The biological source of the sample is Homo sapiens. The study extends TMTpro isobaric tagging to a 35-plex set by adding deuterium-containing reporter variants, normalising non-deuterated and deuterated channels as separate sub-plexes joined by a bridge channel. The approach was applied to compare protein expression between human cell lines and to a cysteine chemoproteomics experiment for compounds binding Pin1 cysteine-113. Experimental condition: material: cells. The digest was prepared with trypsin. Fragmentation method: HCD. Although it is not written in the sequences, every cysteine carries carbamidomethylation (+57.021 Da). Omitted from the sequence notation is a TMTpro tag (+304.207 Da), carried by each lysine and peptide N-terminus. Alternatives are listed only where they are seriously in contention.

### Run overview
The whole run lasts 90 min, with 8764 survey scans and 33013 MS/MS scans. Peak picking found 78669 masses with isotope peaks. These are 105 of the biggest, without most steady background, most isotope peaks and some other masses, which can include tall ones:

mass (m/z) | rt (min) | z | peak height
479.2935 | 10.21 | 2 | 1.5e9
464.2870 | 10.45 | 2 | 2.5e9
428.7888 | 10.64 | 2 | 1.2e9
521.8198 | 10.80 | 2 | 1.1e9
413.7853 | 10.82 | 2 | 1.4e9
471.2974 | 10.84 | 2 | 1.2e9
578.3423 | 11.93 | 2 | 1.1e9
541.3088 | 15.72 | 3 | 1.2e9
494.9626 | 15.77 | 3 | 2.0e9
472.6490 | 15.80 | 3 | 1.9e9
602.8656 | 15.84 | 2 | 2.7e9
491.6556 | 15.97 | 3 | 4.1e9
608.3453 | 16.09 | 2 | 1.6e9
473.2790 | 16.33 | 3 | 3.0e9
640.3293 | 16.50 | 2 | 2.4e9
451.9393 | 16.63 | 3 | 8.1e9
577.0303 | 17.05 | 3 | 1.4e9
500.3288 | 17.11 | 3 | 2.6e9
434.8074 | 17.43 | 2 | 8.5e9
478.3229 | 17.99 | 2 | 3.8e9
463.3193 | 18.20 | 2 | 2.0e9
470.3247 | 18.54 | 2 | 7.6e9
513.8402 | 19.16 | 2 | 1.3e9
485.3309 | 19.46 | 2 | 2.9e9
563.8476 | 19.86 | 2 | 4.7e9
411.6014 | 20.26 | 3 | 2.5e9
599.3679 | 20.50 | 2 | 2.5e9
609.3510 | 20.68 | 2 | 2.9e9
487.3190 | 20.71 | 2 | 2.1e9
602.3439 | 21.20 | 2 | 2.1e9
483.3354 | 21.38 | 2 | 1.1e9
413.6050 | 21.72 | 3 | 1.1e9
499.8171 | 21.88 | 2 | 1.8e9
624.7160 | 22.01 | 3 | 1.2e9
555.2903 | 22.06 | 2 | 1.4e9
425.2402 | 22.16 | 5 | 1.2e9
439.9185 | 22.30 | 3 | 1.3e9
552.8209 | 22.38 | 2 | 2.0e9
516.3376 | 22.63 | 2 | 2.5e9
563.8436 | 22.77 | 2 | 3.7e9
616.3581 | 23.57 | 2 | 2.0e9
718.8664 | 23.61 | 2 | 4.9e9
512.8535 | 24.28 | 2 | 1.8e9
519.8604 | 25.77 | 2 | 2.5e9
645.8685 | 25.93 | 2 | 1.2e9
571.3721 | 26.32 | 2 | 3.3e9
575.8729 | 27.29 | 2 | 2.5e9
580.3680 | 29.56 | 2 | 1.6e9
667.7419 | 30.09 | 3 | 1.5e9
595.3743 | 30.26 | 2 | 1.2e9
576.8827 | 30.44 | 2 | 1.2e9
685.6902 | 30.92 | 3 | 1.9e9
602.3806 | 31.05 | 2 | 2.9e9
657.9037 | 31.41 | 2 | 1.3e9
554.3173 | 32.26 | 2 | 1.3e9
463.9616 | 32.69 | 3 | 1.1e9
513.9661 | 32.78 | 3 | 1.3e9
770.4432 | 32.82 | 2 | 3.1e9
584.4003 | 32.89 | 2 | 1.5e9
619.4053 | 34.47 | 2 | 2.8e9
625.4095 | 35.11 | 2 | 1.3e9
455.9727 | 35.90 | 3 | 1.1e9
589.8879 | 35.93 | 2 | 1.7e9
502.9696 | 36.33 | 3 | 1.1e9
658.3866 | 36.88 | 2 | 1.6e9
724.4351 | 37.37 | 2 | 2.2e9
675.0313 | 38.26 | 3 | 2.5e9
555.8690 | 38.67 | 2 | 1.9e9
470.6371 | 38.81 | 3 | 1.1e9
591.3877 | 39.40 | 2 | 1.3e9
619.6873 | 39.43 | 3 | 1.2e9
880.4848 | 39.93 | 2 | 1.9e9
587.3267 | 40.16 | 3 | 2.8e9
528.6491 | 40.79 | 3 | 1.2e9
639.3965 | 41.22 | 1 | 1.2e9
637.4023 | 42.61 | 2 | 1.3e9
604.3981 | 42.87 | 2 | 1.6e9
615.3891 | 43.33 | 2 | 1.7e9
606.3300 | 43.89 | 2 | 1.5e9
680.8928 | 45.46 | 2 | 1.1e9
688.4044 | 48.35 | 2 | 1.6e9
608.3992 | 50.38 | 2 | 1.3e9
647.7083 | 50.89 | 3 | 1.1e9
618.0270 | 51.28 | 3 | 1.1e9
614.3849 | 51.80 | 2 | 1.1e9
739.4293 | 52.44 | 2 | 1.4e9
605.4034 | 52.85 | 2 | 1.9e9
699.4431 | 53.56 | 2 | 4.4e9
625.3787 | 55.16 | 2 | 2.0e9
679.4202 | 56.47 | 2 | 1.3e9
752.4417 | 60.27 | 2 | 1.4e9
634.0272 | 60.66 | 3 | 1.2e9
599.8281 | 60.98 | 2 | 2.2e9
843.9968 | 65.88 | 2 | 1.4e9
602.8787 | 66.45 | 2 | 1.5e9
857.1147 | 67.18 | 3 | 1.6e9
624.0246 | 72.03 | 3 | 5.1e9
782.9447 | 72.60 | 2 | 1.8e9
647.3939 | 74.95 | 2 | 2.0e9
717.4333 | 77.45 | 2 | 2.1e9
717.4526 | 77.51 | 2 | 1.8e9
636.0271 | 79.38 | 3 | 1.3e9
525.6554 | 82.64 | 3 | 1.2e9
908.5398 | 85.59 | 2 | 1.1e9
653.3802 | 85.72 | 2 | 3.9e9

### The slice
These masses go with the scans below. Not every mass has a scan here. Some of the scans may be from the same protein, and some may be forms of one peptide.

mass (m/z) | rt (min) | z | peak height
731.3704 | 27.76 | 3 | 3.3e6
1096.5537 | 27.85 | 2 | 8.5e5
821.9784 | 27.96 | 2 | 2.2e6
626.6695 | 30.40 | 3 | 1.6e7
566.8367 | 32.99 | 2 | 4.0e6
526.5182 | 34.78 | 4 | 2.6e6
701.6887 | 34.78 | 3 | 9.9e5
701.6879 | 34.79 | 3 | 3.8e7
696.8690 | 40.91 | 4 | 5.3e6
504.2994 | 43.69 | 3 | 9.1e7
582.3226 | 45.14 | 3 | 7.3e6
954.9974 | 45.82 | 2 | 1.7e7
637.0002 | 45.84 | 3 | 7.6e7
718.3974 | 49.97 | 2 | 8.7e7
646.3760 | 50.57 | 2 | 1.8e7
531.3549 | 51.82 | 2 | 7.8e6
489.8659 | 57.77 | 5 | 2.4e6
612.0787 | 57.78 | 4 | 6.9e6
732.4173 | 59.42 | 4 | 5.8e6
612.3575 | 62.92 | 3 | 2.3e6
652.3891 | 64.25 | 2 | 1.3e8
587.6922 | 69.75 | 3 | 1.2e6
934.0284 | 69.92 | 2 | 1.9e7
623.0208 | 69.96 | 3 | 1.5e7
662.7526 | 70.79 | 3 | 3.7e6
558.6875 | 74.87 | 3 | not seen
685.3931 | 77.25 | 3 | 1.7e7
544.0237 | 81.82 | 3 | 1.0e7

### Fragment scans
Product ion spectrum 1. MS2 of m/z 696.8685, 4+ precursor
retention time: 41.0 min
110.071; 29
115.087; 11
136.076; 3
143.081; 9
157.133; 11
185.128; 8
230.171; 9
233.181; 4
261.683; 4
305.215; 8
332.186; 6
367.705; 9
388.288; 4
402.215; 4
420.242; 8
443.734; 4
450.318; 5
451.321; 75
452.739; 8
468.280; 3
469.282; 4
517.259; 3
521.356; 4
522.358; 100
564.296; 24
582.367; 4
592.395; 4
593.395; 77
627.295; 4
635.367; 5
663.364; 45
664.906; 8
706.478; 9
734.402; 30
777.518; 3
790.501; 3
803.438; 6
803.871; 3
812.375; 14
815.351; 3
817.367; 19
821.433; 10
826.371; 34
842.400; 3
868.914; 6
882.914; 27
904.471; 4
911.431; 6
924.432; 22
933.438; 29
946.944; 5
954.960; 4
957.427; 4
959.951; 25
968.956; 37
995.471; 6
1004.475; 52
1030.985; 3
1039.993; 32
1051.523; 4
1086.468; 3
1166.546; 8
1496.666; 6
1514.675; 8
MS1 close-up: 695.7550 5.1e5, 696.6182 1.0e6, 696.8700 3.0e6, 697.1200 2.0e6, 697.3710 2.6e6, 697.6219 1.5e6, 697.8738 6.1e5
Marked peaks: 451.321 is y1; 522.358 is y2; 261.683 is y2++; 593.395 is y3; 706.478 is y4; 777.518 is y5; 420.242 is b1; 564.296 is b3; 663.364 is b4; 734.402 is b5; 821.433 is b6; 1051.523 is b8; 1166.546 is b9; 1514.675 is b13; 826.371 is b14++; 882.914 is b15++; 933.438 is b16++; 968.956 is b17++; 1004.475 is b18++; 1039.993 is b19++; 904.471 is b7-H2O; 1496.666 is b13-H2O; 817.367 is b14-H2O++; 924.432 is b16-H2O++; 959.951 is b17-H2O++; 995.471 is b18-H2O++; 1030.985 is b19-H2O++; 635.367 is a4; 115.087 is internal-AA-CO; 143.081 is internal-AA; 157.133 is internal-AI-CO; 185.128 is internal-AI; 110.071 is H immonium; 305.215 is cleaved tag
Best candidate: DSGVASTEDSSSSHITAAAIAAK
Estimated confidence: very strong

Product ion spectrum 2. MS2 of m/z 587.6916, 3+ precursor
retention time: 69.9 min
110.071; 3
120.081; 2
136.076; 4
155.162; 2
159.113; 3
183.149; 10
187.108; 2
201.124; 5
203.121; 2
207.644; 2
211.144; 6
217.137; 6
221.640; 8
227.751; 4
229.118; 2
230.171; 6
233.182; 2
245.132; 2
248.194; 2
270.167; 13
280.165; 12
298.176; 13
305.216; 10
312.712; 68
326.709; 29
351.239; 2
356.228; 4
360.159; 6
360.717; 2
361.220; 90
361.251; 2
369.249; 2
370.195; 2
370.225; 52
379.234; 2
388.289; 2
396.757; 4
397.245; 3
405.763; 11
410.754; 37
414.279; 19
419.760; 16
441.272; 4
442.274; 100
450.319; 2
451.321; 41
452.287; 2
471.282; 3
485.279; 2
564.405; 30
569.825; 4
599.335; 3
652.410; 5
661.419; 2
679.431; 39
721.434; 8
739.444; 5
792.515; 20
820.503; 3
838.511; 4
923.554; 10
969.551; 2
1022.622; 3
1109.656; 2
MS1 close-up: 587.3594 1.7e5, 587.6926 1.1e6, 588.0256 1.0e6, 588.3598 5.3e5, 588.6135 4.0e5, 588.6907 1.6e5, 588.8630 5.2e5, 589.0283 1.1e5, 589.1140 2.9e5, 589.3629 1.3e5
Marked peaks: 451.321 is y1; 564.405 is y2; 679.431 is y3; 792.515 is y4; 923.554 is y5; 1022.622 is y6; 1109.656 is y7; 442.274 is b1; 221.640 is b1++; 270.167 is b2++; 652.410 is b3; 326.709 is b3++; 739.444 is b4; 370.225 is b4++; 838.511 is b5; 419.760 is b5++; 969.551 is b6; 485.279 is b6++; 599.335 is b8++; 661.419 is y3-H2O; 721.434 is b4-H2O; 361.220 is b4-H2O++; 820.503 is b5-H2O; 410.754 is b5-H2O++; 414.279 is a1; 159.113 is internal-SV-CO; 183.149 is internal-PL-CO; 187.108 is internal-SV; 201.124 is internal-LS; 211.144 is internal-PL; 217.137 is internal-ML-CO; 229.118 is internal-LD; 245.132 is internal-ML; 280.165 is internal-PLS-H2O; 298.176 is internal-PLS; 360.159 is internal-MLD; 397.245 is internal-PLSV; 110.071 is H immonium; 305.216 is cleaved tag
Best candidate: HPLSVMLDLK
Estimated confidence: very strong

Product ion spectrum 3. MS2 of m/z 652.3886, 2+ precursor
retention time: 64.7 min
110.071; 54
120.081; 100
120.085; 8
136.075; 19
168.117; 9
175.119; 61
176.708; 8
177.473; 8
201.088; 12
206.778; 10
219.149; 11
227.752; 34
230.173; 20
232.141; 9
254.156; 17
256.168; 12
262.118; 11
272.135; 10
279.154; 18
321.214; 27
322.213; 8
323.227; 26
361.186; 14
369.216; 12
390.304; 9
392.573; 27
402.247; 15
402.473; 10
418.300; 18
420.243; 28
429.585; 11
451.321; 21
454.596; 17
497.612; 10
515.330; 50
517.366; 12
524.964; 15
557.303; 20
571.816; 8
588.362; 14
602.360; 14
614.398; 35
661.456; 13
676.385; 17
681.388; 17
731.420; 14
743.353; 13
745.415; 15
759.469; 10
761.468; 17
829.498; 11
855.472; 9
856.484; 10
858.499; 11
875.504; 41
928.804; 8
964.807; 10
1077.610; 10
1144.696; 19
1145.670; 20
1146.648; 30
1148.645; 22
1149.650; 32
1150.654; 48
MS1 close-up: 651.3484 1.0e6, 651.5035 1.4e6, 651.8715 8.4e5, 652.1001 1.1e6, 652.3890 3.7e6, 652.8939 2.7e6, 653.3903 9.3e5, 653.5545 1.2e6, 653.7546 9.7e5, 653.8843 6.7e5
Marked peaks: no assignments
Best candidate: unidentified

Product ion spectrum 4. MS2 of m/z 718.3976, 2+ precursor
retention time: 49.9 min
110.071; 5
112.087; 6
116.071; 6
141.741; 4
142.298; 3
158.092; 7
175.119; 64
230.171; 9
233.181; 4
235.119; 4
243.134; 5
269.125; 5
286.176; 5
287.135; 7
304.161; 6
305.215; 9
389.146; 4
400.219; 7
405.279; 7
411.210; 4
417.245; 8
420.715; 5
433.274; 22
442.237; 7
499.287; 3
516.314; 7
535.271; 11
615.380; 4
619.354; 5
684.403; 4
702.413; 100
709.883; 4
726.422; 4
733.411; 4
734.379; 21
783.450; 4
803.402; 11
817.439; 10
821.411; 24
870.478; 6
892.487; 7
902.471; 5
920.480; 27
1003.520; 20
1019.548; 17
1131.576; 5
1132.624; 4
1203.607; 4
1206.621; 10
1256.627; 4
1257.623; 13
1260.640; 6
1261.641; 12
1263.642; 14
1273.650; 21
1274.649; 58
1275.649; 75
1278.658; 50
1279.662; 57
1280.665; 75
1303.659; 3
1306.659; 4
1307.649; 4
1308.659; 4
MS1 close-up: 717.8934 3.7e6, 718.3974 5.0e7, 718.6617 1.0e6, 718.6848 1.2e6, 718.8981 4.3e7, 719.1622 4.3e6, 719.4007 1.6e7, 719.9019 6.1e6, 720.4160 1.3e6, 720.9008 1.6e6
Marked peaks: 175.119 is y1; 304.161 is y2; 417.245 is y3; 516.314 is y4; 615.380 is y5; 702.413 is y6; 817.439 is y7; 1003.520 is y8; 433.274 is b1; 619.354 is b2; 734.379 is b3; 821.411 is b4; 920.480 is b5; 1019.548 is b6; 1132.624 is b7; 158.092 is y1-NH3; 287.135 is y2-NH3; 400.219 is y3-NH3; 499.287 is y4-NH3; 684.403 is y6-H2O; 803.402 is b4-H2O; 902.471 is b5-H2O; 405.279 is a1; 892.487 is a5; 709.883 is p-NH3++; 243.134 is internal-LE; 286.176 is internal-SVV; 389.146 is internal-WDS; 112.087 is R-NH3 immonium; 305.215 is cleaved tag
Best candidate: QWDSVVLER
Estimated confidence: very strong

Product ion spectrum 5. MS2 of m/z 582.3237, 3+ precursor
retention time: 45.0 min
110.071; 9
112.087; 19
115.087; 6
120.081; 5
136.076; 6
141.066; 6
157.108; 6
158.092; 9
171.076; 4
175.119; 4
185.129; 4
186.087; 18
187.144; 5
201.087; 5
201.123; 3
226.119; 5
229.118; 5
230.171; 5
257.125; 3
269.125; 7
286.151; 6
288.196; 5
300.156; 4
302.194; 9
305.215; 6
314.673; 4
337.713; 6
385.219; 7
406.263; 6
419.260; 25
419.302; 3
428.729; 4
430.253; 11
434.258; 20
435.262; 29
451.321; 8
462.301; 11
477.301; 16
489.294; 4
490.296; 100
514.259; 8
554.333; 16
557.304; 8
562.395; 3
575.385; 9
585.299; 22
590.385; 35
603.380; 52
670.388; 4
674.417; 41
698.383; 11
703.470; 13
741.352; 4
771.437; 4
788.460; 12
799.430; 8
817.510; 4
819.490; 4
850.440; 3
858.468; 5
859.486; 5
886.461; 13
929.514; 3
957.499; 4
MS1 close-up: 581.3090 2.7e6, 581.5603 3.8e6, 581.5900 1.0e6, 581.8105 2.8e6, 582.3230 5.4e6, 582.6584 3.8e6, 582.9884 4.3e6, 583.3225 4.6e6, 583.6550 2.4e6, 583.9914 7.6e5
Marked peaks: 175.119 is y1; 286.151 is y2; 385.219 is y3; 514.259 is y4; 585.299 is y5; 698.383 is y6; 799.430 is y7; 886.461 is y8; 957.499 is y9; 419.260 is b1; 490.296 is b2; 603.380 is b3; 674.417 is b4; 788.460 is b5; 859.486 is b6; 157.108 is y1-H2O; 158.092 is y1-NH3; 269.125 is y2-NH3; 771.437 is b5-NH3; 462.301 is a2; 575.385 is a3; 185.129 is internal-AI; 186.087 is internal-AN; 201.087 is internal-AE; 201.123 is internal-EV-CO; 229.118 is internal-EV; 257.125 is internal-ANA; 300.156 is internal-AEV; 112.087 is R-NH3 immonium; 305.215 is cleaved tag
Best candidate: NAIANASTLAEVE[Dehydrated]R
Estimated confidence: strong

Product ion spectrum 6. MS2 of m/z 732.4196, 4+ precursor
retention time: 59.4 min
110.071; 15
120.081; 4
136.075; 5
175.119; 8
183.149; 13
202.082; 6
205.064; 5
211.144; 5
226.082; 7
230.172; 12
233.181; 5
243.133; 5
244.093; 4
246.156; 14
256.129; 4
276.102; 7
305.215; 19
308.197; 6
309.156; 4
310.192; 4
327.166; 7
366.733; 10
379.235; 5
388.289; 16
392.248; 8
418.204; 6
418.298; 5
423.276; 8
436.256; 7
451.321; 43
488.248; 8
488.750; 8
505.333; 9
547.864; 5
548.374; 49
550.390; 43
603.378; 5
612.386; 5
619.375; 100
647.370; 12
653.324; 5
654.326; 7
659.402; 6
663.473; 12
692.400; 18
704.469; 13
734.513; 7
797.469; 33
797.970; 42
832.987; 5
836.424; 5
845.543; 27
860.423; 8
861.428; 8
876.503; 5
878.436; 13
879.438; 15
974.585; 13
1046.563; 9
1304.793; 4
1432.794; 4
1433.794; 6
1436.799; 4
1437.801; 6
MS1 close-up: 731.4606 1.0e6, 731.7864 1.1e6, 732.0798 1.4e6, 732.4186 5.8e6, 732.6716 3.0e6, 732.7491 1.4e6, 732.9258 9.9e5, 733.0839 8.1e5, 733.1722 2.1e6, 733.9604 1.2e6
Marked peaks: 451.321 is y1; 548.374 is y2; 547.864 is y4++; 612.386 is y5++; 692.400 is y6++; 797.469 is y8++; 832.987 is y9++; 876.503 is y10++; 392.248 is b1; 505.333 is b2; 619.375 is b3; 845.543 is b5; 974.585 is b6; 603.378 is y5-H2O++; 183.149 is internal-PI-CO; 202.082 is internal-NS; 211.144 is internal-PI; 226.082 is internal-EN-H2O; 243.133 is internal-IE; 244.093 is internal-EN; 256.129 is internal-SAP; 836.424 is internal-CENK; 1046.563 is internal-PICENK; 305.215 is cleaved tag; 797.970 is y8++ iso1
Best candidate: SLNIIENSSAPICENKPK
Estimated confidence: very strong

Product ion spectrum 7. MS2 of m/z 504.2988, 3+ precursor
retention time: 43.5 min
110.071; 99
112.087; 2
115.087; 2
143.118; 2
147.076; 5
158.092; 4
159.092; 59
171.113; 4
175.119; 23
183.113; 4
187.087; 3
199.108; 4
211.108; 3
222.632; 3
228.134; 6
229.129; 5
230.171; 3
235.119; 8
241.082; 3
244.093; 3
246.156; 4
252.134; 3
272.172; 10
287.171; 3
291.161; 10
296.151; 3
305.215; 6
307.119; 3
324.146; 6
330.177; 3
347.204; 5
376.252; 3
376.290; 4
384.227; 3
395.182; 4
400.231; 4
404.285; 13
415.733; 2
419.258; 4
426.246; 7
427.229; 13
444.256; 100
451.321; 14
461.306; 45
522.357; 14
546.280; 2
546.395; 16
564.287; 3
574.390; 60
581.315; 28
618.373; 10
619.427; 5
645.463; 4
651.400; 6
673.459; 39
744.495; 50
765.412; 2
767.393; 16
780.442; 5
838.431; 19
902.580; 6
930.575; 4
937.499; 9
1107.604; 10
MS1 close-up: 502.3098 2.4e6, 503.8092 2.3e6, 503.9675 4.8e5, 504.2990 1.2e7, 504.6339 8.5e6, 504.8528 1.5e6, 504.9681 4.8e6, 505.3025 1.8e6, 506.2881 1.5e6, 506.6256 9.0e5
Marked peaks: 175.119 is y1; 246.156 is y2; 347.204 is y3; 444.256 is y4; 222.632 is y4++; 581.315 is y5; 291.161 is y5++; 767.393 is y6; 838.431 is y7; 937.499 is y8; 1107.604 is y10; 404.285 is b1; 461.306 is b2; 574.390 is b3; 673.459 is b4; 744.495 is b5; 930.575 is b6; 158.092 is y1-NH3; 229.129 is y2-NH3; 330.177 is y3-NH3; 426.246 is y4-H2O; 427.229 is y4-NH3; 564.287 is y5-NH3; 376.290 is a1; 546.395 is a3; 645.463 is a4; 902.580 is a6; 143.118 is internal-GI-CO; 171.113 is internal-GI; 199.108 is internal-PT; 235.119 is internal-HP; 296.151 is internal-WH-CO; 324.146 is internal-WH; 395.182 is internal-AWH; 110.071 is H immonium; 112.087 is R-NH3 immonium; 159.092 is W immonium; 305.215 is cleaved tag
Best candidate: VGIVAWHPTAR
Estimated confidence: very strong

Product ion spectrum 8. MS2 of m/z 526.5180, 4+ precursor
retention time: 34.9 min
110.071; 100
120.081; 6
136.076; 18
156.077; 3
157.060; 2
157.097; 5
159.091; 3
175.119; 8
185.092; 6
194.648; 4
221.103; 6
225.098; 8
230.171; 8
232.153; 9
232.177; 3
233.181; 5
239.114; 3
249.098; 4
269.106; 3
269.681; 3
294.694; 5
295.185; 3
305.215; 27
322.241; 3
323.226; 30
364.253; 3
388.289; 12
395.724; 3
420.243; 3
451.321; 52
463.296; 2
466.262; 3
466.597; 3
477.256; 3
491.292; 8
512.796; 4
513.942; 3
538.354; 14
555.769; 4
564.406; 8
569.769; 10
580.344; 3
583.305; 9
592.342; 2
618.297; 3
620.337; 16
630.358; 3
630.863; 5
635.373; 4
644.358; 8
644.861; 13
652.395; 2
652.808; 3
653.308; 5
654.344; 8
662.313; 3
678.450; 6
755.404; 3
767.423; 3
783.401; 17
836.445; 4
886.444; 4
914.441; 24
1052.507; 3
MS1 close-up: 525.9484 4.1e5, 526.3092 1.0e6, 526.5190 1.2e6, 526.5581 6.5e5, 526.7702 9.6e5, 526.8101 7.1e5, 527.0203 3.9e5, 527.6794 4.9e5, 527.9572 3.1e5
Marked peaks: 451.321 is y1; 538.354 is y2; 269.681 is y2++; 652.395 is y3; 491.292 is b1; 620.337 is b2; 783.401 is b3; 914.441 is b4; 569.769 is b6++; 618.297 is b7++; 635.373 is y3-NH3; 652.808 is b8-H2O++; 463.296 is a1; 592.342 is a2; 755.404 is a3; 886.444 is a4; 157.097 is internal-SP-CO; 185.092 is internal-SP; 225.098 is internal-HS; 269.106 is internal-MH; 110.071 is H immonium; 136.076 is Y immonium; 159.091 is W immonium; 305.215 is cleaved tag; 653.308 is b8-H2O++ iso1
Best candidate: WEYMHSPSENSK
Estimated confidence: very strong

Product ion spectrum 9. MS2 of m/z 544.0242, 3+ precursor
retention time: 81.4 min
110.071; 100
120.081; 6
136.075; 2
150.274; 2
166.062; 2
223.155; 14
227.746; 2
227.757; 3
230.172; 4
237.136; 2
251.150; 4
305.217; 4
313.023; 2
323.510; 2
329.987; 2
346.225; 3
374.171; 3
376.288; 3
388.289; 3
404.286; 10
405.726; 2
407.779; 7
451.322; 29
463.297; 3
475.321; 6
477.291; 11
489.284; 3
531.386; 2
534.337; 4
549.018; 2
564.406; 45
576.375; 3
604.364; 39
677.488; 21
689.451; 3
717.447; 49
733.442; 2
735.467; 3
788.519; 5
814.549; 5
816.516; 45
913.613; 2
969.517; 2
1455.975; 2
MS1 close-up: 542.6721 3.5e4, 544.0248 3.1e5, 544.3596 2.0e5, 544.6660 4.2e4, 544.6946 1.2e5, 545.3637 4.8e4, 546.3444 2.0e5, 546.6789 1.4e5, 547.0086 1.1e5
Marked peaks: 451.322 is y1; 564.406 is y2; 677.488 is y3; 814.549 is y4; 407.779 is y4++; 913.613 is y5; 404.286 is b1; 475.321 is b2; 604.364 is b3; 717.447 is b4; 816.516 is b5; 477.291 is b6++; 376.288 is a1; 689.451 is a4; 788.519 is a5; 223.155 is internal-HI-CO; 237.136 is internal-VH; 251.150 is internal-HI; 110.071 is H immonium; 305.217 is cleaved tag
Best candidate: VAELVHILK
Estimated confidence: very strong

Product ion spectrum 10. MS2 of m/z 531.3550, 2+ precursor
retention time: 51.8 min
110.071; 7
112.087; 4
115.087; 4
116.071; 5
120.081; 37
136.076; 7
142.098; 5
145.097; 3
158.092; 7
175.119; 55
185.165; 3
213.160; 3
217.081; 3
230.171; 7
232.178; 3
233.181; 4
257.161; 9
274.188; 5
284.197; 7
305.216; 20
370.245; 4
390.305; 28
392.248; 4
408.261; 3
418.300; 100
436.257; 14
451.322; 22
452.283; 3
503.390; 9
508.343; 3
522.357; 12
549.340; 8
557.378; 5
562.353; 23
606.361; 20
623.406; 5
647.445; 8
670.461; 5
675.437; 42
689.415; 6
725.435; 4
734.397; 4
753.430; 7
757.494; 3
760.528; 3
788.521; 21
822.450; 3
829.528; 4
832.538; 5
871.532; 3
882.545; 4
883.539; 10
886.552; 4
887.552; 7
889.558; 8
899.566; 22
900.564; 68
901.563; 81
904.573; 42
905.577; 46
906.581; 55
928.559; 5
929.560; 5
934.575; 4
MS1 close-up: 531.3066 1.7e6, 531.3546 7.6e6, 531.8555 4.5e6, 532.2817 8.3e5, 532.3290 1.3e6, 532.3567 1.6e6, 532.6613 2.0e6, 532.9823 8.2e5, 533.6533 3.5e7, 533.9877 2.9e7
Marked peaks: 175.119 is y1; 274.188 is y2; 557.378 is y5; 670.461 is y6; 392.248 is b1; 562.353 is b3; 675.437 is b4; 788.521 is b5; 158.092 is y1-NH3; 257.161 is y2-NH3; 370.245 is y3-NH3; 647.445 is a4; 760.528 is a5; 284.197 is internal-LGL; 112.087 is R-NH3 immonium; 305.216 is cleaved tag
Best candidate: SLGLLVR
Estimated confidence: strong
Also possible: SLGILVR - very weak
Leucine and isoleucine cannot be told apart here.

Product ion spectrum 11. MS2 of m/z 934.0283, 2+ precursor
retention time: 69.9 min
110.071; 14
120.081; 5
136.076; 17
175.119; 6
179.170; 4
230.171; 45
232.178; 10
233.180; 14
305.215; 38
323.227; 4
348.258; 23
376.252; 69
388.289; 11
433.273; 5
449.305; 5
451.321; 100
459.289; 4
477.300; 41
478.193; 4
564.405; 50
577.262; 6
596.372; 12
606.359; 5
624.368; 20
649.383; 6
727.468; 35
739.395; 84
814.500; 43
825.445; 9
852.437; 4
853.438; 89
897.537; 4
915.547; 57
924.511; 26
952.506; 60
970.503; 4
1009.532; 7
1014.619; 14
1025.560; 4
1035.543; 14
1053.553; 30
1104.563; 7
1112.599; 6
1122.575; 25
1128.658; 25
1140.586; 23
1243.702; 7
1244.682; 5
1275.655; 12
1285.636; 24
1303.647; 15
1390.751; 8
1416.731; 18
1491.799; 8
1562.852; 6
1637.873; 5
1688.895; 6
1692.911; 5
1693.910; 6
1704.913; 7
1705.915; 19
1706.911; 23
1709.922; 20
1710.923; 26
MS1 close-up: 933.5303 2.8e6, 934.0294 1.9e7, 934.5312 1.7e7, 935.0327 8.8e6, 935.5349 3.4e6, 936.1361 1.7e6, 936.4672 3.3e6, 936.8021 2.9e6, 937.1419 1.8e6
Marked peaks: 451.321 is y1; 564.405 is y2; 727.468 is y3; 814.500 is y4; 915.547 is y5; 1014.619 is y6; 1128.658 is y7; 1390.751 is y9; 1491.799 is y10; 376.252 is b1; 477.300 is b2; 624.368 is b3; 739.395 is b4; 853.438 is b5; 952.506 is b6; 1053.553 is b7; 1140.586 is b8; 1303.647 is b9; 1416.731 is b10; 897.537 is y5-H2O; 459.289 is b2-H2O; 606.359 is b3-H2O; 1035.543 is b7-H2O; 1122.575 is b8-H2O; 1285.636 is b9-H2O; 348.258 is a1; 449.305 is a2; 596.372 is a3; 825.445 is a5; 924.511 is a6; 1025.560 is a7; 1275.655 is a9; 478.193 is internal-TFDN; 120.081 is F immonium; 136.076 is Y immonium; 305.215 is cleaved tag
Best candidate: ATFDNVTSYLK
Estimated confidence: very strong

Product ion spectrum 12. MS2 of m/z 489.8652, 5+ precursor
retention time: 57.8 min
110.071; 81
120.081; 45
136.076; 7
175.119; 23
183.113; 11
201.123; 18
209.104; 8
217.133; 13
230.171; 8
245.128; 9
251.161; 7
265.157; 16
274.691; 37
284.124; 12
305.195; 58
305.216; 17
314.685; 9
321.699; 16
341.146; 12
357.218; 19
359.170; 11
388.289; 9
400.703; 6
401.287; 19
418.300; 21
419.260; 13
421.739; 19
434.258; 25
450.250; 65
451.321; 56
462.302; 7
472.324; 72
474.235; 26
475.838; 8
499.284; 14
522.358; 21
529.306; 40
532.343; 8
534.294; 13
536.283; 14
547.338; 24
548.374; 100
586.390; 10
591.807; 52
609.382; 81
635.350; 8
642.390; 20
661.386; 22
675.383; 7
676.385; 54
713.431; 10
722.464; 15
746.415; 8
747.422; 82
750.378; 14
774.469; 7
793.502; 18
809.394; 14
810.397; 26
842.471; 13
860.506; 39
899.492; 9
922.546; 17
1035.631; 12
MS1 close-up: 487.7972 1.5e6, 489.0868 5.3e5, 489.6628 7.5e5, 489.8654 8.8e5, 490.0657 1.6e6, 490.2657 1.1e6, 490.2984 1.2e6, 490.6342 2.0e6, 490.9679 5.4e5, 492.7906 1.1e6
Marked peaks: 451.321 is y1; 548.374 is y2; 274.691 is y2++; 529.306 is b2; 265.157 is b2++; 642.390 is b3; 321.699 is b3++; 713.431 is b4; 357.218 is b4++; 842.471 is b5; 421.739 is b5++; 899.492 is b6; 450.250 is b6++; 534.294 is b8++; 591.807 is b9++; 284.124 is internal-EGP; 341.146 is internal-GPAD; 359.170 is internal-PFN; 110.071 is H immonium; 120.081 is F immonium; 305.216 is cleaved tag
Best candidate: SHIAEGPADLEDPFNPK
Estimated confidence: very strong

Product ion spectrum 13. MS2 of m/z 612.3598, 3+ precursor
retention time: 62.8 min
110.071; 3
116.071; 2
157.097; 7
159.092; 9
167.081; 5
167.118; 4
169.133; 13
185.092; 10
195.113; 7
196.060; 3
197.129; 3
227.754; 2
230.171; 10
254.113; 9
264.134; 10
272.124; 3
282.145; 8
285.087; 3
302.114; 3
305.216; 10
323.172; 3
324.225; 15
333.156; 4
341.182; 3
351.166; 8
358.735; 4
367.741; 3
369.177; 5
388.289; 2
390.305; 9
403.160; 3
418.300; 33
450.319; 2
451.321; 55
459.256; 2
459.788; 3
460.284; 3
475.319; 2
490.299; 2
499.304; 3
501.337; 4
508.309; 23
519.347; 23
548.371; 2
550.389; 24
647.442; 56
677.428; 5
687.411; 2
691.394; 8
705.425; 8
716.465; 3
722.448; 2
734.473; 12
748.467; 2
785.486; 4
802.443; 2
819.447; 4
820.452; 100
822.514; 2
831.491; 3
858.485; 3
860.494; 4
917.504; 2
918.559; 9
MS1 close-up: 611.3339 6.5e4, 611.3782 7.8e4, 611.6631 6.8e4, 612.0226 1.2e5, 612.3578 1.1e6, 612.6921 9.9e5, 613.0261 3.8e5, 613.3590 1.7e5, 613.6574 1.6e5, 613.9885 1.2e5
Marked peaks: 451.321 is y1; 550.389 is y2; 647.442 is y3; 324.225 is y3++; 734.473 is y4; 367.741 is y4++; 918.559 is y6; 459.788 is y6++; 508.309 is y7++; 418.300 is b1; 519.347 is b2; 705.425 is b3; 820.452 is b4; 917.504 is b5; 716.465 is y4-H2O; 358.735 is y4-H2O++; 499.304 is y7-H2O++; 501.337 is b2-H2O; 687.411 is b3-H2O; 802.443 is b4-H2O; 390.305 is a1; 677.428 is a3; 157.097 is internal-PS-CO; 167.081 is internal-PS-H2O; 167.118 is internal-PP-CO; 169.133 is internal-PV-CO; 185.092 is internal-PS; 195.113 is internal-PP; 197.129 is internal-PV; 254.113 is internal-PSS-H2O; 264.134 is internal-PPS-H2O; 272.124 is internal-PSS; 282.145 is internal-PPS; 302.114 is internal-WD; 369.177 is internal-PPSS; 403.160 is internal-TWD; 159.092 is W immonium; 305.216 is cleaved tag
Best candidate: ITWDPPSSPVK
Estimated confidence: very strong

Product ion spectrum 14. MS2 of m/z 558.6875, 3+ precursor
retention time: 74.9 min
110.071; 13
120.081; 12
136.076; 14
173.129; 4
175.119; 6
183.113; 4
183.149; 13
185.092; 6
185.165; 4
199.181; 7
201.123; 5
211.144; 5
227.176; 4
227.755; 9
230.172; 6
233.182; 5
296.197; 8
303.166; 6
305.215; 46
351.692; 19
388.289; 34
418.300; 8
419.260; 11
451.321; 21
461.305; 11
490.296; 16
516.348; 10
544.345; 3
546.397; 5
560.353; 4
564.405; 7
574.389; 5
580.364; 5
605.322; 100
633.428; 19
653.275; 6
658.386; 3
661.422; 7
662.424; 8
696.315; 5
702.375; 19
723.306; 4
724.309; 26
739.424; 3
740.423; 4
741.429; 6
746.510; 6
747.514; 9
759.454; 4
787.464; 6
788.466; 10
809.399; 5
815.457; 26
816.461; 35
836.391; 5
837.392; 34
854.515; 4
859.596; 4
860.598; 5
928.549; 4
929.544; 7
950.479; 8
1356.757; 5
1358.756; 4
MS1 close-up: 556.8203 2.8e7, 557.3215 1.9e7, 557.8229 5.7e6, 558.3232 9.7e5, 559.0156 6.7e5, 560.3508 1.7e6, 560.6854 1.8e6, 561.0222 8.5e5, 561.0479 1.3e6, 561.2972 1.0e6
Marked peaks: 451.321 is y1; 564.405 is y2; 633.428 is y3; 746.510 is y4; 859.596 is y5; 419.260 is b1; 490.296 is b2; 605.322 is b3; 702.375 is b4; 815.457 is b5; 928.549 is b6; 546.397 is y2-H2O; 787.464 is a5; 296.197 is internal-LIS[Dehydrated]; 305.215 is cleaved tag
Best candidate: NADPILIS[Dehydrated]LK
Estimated confidence: strong

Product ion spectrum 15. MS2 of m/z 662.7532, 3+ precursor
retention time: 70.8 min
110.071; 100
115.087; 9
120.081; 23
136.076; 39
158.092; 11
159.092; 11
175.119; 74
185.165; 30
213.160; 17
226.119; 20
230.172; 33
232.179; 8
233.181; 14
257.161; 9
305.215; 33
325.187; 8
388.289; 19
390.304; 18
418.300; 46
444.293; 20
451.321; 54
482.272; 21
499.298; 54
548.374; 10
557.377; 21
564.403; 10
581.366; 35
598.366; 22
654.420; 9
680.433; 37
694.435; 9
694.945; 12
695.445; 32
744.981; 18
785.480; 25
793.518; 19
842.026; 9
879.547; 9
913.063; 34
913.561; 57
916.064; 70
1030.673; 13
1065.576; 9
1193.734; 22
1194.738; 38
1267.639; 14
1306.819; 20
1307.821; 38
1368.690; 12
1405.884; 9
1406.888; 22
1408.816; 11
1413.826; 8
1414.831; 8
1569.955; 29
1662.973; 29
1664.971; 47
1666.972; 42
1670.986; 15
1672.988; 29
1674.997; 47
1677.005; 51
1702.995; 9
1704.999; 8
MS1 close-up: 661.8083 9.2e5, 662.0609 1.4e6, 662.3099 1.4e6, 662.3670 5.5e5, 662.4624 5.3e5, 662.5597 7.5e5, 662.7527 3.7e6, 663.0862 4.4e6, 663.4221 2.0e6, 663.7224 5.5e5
Marked peaks: 175.119 is y1; 499.298 is y4; 598.366 is y5; 1030.673 is y6; 1193.734 is y7; 1306.819 is y8; 1405.884 is y9; 418.300 is b1; 581.366 is b2; 680.433 is b3; 793.518 is b4; 694.945 is b6++; 158.092 is y1-NH3; 257.161 is y2-NH3; 482.272 is y4-NH3; 390.304 is a1; 325.187 is internal-VPQ; 695.445 is internal-YKV; 136.076 is Y immonium; 305.215 is cleaved tag
Best candidate: LYVIYKVPQVR
Estimated confidence: very strong

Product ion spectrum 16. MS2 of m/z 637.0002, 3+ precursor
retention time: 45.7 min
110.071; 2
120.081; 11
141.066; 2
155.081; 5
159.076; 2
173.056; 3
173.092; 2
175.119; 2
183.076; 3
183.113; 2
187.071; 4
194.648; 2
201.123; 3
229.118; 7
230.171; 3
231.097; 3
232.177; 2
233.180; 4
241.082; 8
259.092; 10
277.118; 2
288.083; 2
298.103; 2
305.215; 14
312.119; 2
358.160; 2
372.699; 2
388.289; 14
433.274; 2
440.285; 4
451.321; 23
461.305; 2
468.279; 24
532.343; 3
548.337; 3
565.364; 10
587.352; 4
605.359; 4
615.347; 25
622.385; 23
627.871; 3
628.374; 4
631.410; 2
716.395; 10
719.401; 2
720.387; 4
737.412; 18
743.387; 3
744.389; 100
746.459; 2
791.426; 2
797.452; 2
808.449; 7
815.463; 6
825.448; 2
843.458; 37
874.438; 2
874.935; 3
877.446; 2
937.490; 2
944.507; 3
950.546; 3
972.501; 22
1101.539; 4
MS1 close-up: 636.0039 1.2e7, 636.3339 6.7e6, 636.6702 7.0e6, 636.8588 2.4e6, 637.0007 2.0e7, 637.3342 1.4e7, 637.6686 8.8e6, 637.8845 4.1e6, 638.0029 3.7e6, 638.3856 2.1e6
Marked peaks: 451.321 is y1; 565.364 is y2; 622.385 is y3; 737.412 is y4; 808.449 is y5; 937.490 is y6; 468.279 is b1; 615.347 is b2; 744.389 is b3; 843.458 is b4; 972.501 is b5; 1101.539 is b6; 548.337 is y2-NH3; 605.359 is y3-NH3; 719.401 is y4-H2O; 720.387 is y4-NH3; 791.426 is y5-NH3; 825.448 is b4-H2O; 440.285 is a1; 587.352 is a2; 716.395 is a3; 815.463 is a4; 944.507 is a5; 159.076 is internal-AD-CO; 173.056 is internal-DG; 187.071 is internal-AD; 201.123 is internal-EV-CO; 229.118 is internal-EV; 231.097 is internal-EE-CO; 241.082 is internal-EE-H2O; 259.092 is internal-EE; 277.118 is internal-FE; 358.160 is internal-EVE; 120.081 is F immonium; 305.215 is cleaved tag
Best candidate: YFEVEEADGNK
Estimated confidence: very strong

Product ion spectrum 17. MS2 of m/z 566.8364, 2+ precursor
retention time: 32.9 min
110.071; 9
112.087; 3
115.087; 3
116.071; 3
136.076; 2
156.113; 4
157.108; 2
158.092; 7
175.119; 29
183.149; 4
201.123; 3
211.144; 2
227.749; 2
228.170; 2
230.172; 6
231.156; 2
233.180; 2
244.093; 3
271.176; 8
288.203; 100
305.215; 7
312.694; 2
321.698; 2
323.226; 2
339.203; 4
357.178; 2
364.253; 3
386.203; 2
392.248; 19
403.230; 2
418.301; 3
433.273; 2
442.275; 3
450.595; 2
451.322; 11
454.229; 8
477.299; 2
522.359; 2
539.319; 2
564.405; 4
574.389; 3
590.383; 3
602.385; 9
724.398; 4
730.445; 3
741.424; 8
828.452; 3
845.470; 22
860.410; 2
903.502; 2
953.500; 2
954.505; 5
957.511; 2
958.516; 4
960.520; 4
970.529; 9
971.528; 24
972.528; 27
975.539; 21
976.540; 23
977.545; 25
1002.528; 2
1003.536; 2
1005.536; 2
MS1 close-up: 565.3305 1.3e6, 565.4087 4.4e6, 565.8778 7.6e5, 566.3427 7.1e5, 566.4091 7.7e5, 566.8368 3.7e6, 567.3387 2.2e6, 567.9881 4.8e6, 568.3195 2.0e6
Marked peaks: 175.119 is y1; 288.203 is y2; 403.230 is y3; 741.424 is y6; 392.248 is b1; 602.385 is b3; 730.445 is b4; 845.470 is b5; 157.108 is y1-H2O; 158.092 is y1-NH3; 271.176 is y2-NH3; 386.203 is y3-NH3; 724.398 is y6-NH3; 828.452 is b5-NH3; 364.253 is a1; 574.389 is a3; 183.149 is internal-PL-CO; 211.144 is internal-PL; 244.093 is internal-QD; 339.203 is internal-PLQ; 357.178 is internal-LQD; 454.229 is internal-PLQD; 112.087 is R-NH3 immonium; 305.215 is cleaved tag
Best candidate: SPLQDLR
Estimated confidence: moderate

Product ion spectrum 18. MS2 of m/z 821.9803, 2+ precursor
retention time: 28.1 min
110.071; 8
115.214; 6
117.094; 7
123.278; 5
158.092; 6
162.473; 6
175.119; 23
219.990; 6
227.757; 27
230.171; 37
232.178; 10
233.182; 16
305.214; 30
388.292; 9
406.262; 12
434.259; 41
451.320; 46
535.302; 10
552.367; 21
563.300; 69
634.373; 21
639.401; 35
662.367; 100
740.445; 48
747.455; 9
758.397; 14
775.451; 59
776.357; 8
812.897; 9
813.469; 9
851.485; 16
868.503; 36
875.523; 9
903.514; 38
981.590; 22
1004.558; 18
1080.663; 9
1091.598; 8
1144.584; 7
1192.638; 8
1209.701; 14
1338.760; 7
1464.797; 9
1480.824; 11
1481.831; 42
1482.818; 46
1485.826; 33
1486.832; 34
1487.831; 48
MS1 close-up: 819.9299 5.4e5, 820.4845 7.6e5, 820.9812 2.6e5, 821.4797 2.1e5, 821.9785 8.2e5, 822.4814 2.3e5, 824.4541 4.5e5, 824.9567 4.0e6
Marked peaks: 451.320 is y1; 552.367 is y2; 639.401 is y3; 740.445 is y4; 868.503 is y5; 981.590 is y6; 1080.663 is y7; 1209.701 is y8; 434.259 is b1; 563.300 is b2; 662.367 is b3; 775.451 is b4; 903.514 is b5; 1004.558 is b6; 1091.598 is b7; 1192.638 is b8; 851.485 is y5-NH3; 406.262 is a1; 535.302 is a2; 634.373 is a3; 747.455 is a4; 813.469 is p-NH3++; 305.214 is cleaved tag
Best candidate: EEVIQTSTK
Estimated confidence: very strong

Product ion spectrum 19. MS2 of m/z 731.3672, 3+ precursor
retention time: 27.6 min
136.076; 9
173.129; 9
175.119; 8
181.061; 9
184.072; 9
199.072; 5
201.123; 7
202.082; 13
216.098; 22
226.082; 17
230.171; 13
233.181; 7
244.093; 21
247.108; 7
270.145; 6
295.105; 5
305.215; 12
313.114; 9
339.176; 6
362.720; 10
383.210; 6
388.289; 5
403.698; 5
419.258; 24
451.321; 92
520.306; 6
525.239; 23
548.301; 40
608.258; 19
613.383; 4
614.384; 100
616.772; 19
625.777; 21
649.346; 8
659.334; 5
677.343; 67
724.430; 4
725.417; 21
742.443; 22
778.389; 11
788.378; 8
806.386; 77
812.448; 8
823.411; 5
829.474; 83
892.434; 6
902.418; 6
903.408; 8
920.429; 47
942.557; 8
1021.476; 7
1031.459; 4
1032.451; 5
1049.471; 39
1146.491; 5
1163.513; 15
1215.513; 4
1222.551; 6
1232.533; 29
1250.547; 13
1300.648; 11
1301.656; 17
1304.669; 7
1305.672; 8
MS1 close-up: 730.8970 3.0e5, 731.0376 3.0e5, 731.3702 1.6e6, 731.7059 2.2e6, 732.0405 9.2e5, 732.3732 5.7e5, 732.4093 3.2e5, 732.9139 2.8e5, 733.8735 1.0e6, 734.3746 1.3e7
Marked peaks: 451.321 is y1; 614.384 is y2; 742.443 is y3; 829.474 is y4; 942.557 is y5; 419.258 is b1; 548.301 is b2; 677.343 is b3; 806.386 is b4; 920.429 is b5; 1049.471 is b6; 1163.513 is b7; 1250.547 is b8; 724.430 is y3-H2O; 725.417 is y3-NH3; 812.448 is y4-NH3; 659.334 is b3-H2O; 788.378 is b4-H2O; 902.418 is b5-H2O; 903.408 is b5-NH3; 1031.459 is b6-H2O; 1032.451 is b6-NH3; 1146.491 is b7-NH3; 1232.533 is b8-H2O; 520.306 is a2; 649.346 is a3; 778.389 is a4; 892.434 is a5; 1021.476 is a6; 1222.551 is a8; 173.129 is internal-SI-CO; 184.072 is internal-NS-H2O; 201.123 is internal-SI; 202.082 is internal-NS; 216.098 is internal-SQ; 226.082 is internal-EN-H2O; 244.093 is internal-EN; 136.076 is Y immonium; 305.215 is cleaved tag
Best candidate: NEEENENSISQYK
Estimated confidence: strong

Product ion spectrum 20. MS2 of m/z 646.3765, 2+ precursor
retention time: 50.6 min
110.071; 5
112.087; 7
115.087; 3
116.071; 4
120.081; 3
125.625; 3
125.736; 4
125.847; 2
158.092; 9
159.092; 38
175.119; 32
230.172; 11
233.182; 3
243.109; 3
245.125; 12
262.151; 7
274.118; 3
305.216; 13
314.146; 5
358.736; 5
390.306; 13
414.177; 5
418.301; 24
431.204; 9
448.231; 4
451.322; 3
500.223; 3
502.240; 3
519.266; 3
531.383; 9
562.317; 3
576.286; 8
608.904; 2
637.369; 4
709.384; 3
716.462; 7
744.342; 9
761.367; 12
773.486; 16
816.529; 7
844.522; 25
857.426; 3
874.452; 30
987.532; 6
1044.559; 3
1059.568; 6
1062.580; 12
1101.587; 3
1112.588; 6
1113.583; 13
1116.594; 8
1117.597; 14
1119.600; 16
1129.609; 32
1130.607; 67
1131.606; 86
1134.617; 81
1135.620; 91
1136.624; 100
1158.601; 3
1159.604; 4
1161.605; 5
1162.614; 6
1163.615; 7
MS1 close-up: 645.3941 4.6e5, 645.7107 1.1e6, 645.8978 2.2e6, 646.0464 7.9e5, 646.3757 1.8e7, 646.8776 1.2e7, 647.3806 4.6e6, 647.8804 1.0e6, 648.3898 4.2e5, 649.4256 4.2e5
Marked peaks: 175.119 is y1; 262.151 is y2; 448.231 is y3; 519.266 is y4; 576.286 is y5; 761.367 is y7; 874.452 is y8; 418.301 is b1; 531.383 is b2; 716.462 is b4; 773.486 is b5; 844.522 is b6; 158.092 is y1-NH3; 245.125 is y2-NH3; 431.204 is y3-NH3; 502.240 is y4-NH3; 744.342 is y7-NH3; 857.426 is y8-NH3; 390.306 is a1; 816.529 is a6; 637.369 is p-H2O++; 243.109 is internal-NAG; 314.146 is internal-NAGA; 112.087 is R-NH3 immonium; 159.092 is W immonium; 305.216 is cleaved tag
Best candidate: ILNAGAWSR
Estimated confidence: very strong

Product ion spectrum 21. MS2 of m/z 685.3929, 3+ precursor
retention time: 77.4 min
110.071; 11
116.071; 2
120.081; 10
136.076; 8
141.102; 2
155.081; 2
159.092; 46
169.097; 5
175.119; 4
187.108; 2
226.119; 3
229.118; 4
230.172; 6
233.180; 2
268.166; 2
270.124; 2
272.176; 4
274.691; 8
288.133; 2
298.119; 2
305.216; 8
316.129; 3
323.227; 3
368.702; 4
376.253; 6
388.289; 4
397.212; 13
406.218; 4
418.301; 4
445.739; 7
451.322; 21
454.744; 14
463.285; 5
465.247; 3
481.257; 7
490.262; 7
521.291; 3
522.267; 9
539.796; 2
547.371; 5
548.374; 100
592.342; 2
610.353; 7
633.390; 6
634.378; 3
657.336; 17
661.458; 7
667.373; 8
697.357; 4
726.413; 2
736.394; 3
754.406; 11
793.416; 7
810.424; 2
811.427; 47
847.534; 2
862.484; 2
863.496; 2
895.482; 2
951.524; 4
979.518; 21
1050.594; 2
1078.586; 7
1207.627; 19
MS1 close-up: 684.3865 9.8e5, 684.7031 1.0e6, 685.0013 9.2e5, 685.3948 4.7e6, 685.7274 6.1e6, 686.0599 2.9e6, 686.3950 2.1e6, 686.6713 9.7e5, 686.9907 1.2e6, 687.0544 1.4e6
Marked peaks: 451.322 is y1; 548.374 is y2; 274.691 is y2++; 661.458 is y3; 847.534 is y4; 376.253 is b1; 463.285 is b2; 610.353 is b3; 667.373 is b4; 754.406 is b5; 811.427 is b6; 979.518 is b8; 1078.586 is b9; 1207.627 is b10; 592.342 is b3-H2O; 736.394 is b5-H2O; 793.416 is b6-H2O; 726.413 is a5; 951.524 is a8; 1050.594 is a9; 141.102 is internal-PA-CO; 155.081 is internal-GP; 169.097 is internal-PA; 226.119 is internal-GPA; 229.118 is internal-VE; 268.166 is internal-PAV; 288.133 is internal-EW-CO; 298.119 is internal-EW-H2O; 316.129 is internal-EW; 120.081 is F immonium; 159.092 is W immonium; 305.216 is cleaved tag
Best candidate: ASFGSGPAVEWIPK
Estimated confidence: very strong

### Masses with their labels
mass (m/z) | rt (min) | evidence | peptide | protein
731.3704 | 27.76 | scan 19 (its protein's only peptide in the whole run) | NEEENENSISQYK | MRPS35 (rests on one peptide)
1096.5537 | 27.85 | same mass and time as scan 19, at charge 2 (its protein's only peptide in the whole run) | NEEENENSISQYK | MRPS35 (rests on one peptide)
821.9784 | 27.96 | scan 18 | EEVIQTSTK | KNL1
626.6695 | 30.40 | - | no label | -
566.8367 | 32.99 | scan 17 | SPLQDLR (uncertain) | KNL1, if the peptide is right
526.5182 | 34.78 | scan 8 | WEYMHSPSENSK | CPOX
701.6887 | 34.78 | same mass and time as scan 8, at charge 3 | WEYMHSPSENSK | CPOX
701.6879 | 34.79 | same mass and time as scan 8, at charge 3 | WEYMHSPSENSK | CPOX
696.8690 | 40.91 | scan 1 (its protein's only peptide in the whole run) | DSGVASTEDSSSSHITAAAIAAK | GPHN (rests on one peptide)
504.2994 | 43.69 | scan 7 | VGIVAWHPTAR | CORO1C
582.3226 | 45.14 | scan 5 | NAIANASTLAEVE[Dehydrated]R | SNRPA1
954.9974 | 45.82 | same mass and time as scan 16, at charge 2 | YFEVEEADGNK | CPOX
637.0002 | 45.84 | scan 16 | YFEVEEADGNK | CPOX
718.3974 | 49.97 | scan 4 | QWDSVVLER | PELO
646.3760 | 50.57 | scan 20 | ILNAGAWSR | CUL5
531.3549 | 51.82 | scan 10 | SLGLLVR | DDX28 (or a close relative)
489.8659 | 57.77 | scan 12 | SHIAEGPADLEDPFNPK | DDX28
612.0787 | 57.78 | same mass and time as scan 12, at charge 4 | SHIAEGPADLEDPFNPK | DDX28
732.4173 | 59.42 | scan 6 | SLNIIENSSAPICENKPK | KNL1
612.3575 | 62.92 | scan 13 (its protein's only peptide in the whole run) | ITWDPPSSPVK | COL14A1 (rests on one peptide)
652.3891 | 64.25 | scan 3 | no label | -
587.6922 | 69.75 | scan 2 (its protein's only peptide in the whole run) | HPLSVMLDLK | THOC5 (rests on one peptide)
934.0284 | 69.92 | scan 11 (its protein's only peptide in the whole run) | ATFDNVTSYLK | WDR4 (rests on one peptide)
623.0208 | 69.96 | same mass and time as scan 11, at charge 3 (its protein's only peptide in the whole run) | ATFDNVTSYLK | WDR4 (rests on one peptide)
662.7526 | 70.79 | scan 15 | LYVIYKVPQVR | SNRPA1
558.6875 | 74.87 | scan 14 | NADPILIS[Dehydrated]LK | CORO1C
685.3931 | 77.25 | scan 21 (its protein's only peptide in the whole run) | ASFGSGPAVEWIPK | ADAMTS1 (rests on one peptide)
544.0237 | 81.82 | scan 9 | VAELVHILK | DDX28

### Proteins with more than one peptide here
- Scans 5 and 15: 2 peptides of U2 small nuclear ribonucleoprotein A' (SNRPA1, P09661). These scans cover residues 133-143 and 206-219 of its 255 residues.
- Scans 6 and 18: 2 peptides of Outer kinetochore KNL1 complex subunit KNL1 (KNL1, Q8NG31). These scans cover residues 1394-1402 and 1500-1517 of its 2342 residues. Scan 17 may belong here too.
- Scans 7 and 14: 2 peptides of Coronin-1C (CORO1C, Q9ULV4). These scans cover residues 133-143 and 382-391 of its 474 residues.
- Scans 8 and 16: 2 peptides of Oxygen-dependent coproporphyrinogen-III oxidase, mitochondrial (CPOX, P36551). These scans cover residues 263-273 and 427-438 of its 454 residues.
- Scans 9, 10 and 12: 3 peptides of Probable ATP-dependent RNA helicase DDX28 (DDX28, Q9NUL7). These scans cover residues 229-235, 307-323 and 378-386 of its 540 residues. 1 of the peptides could also come from a close relative.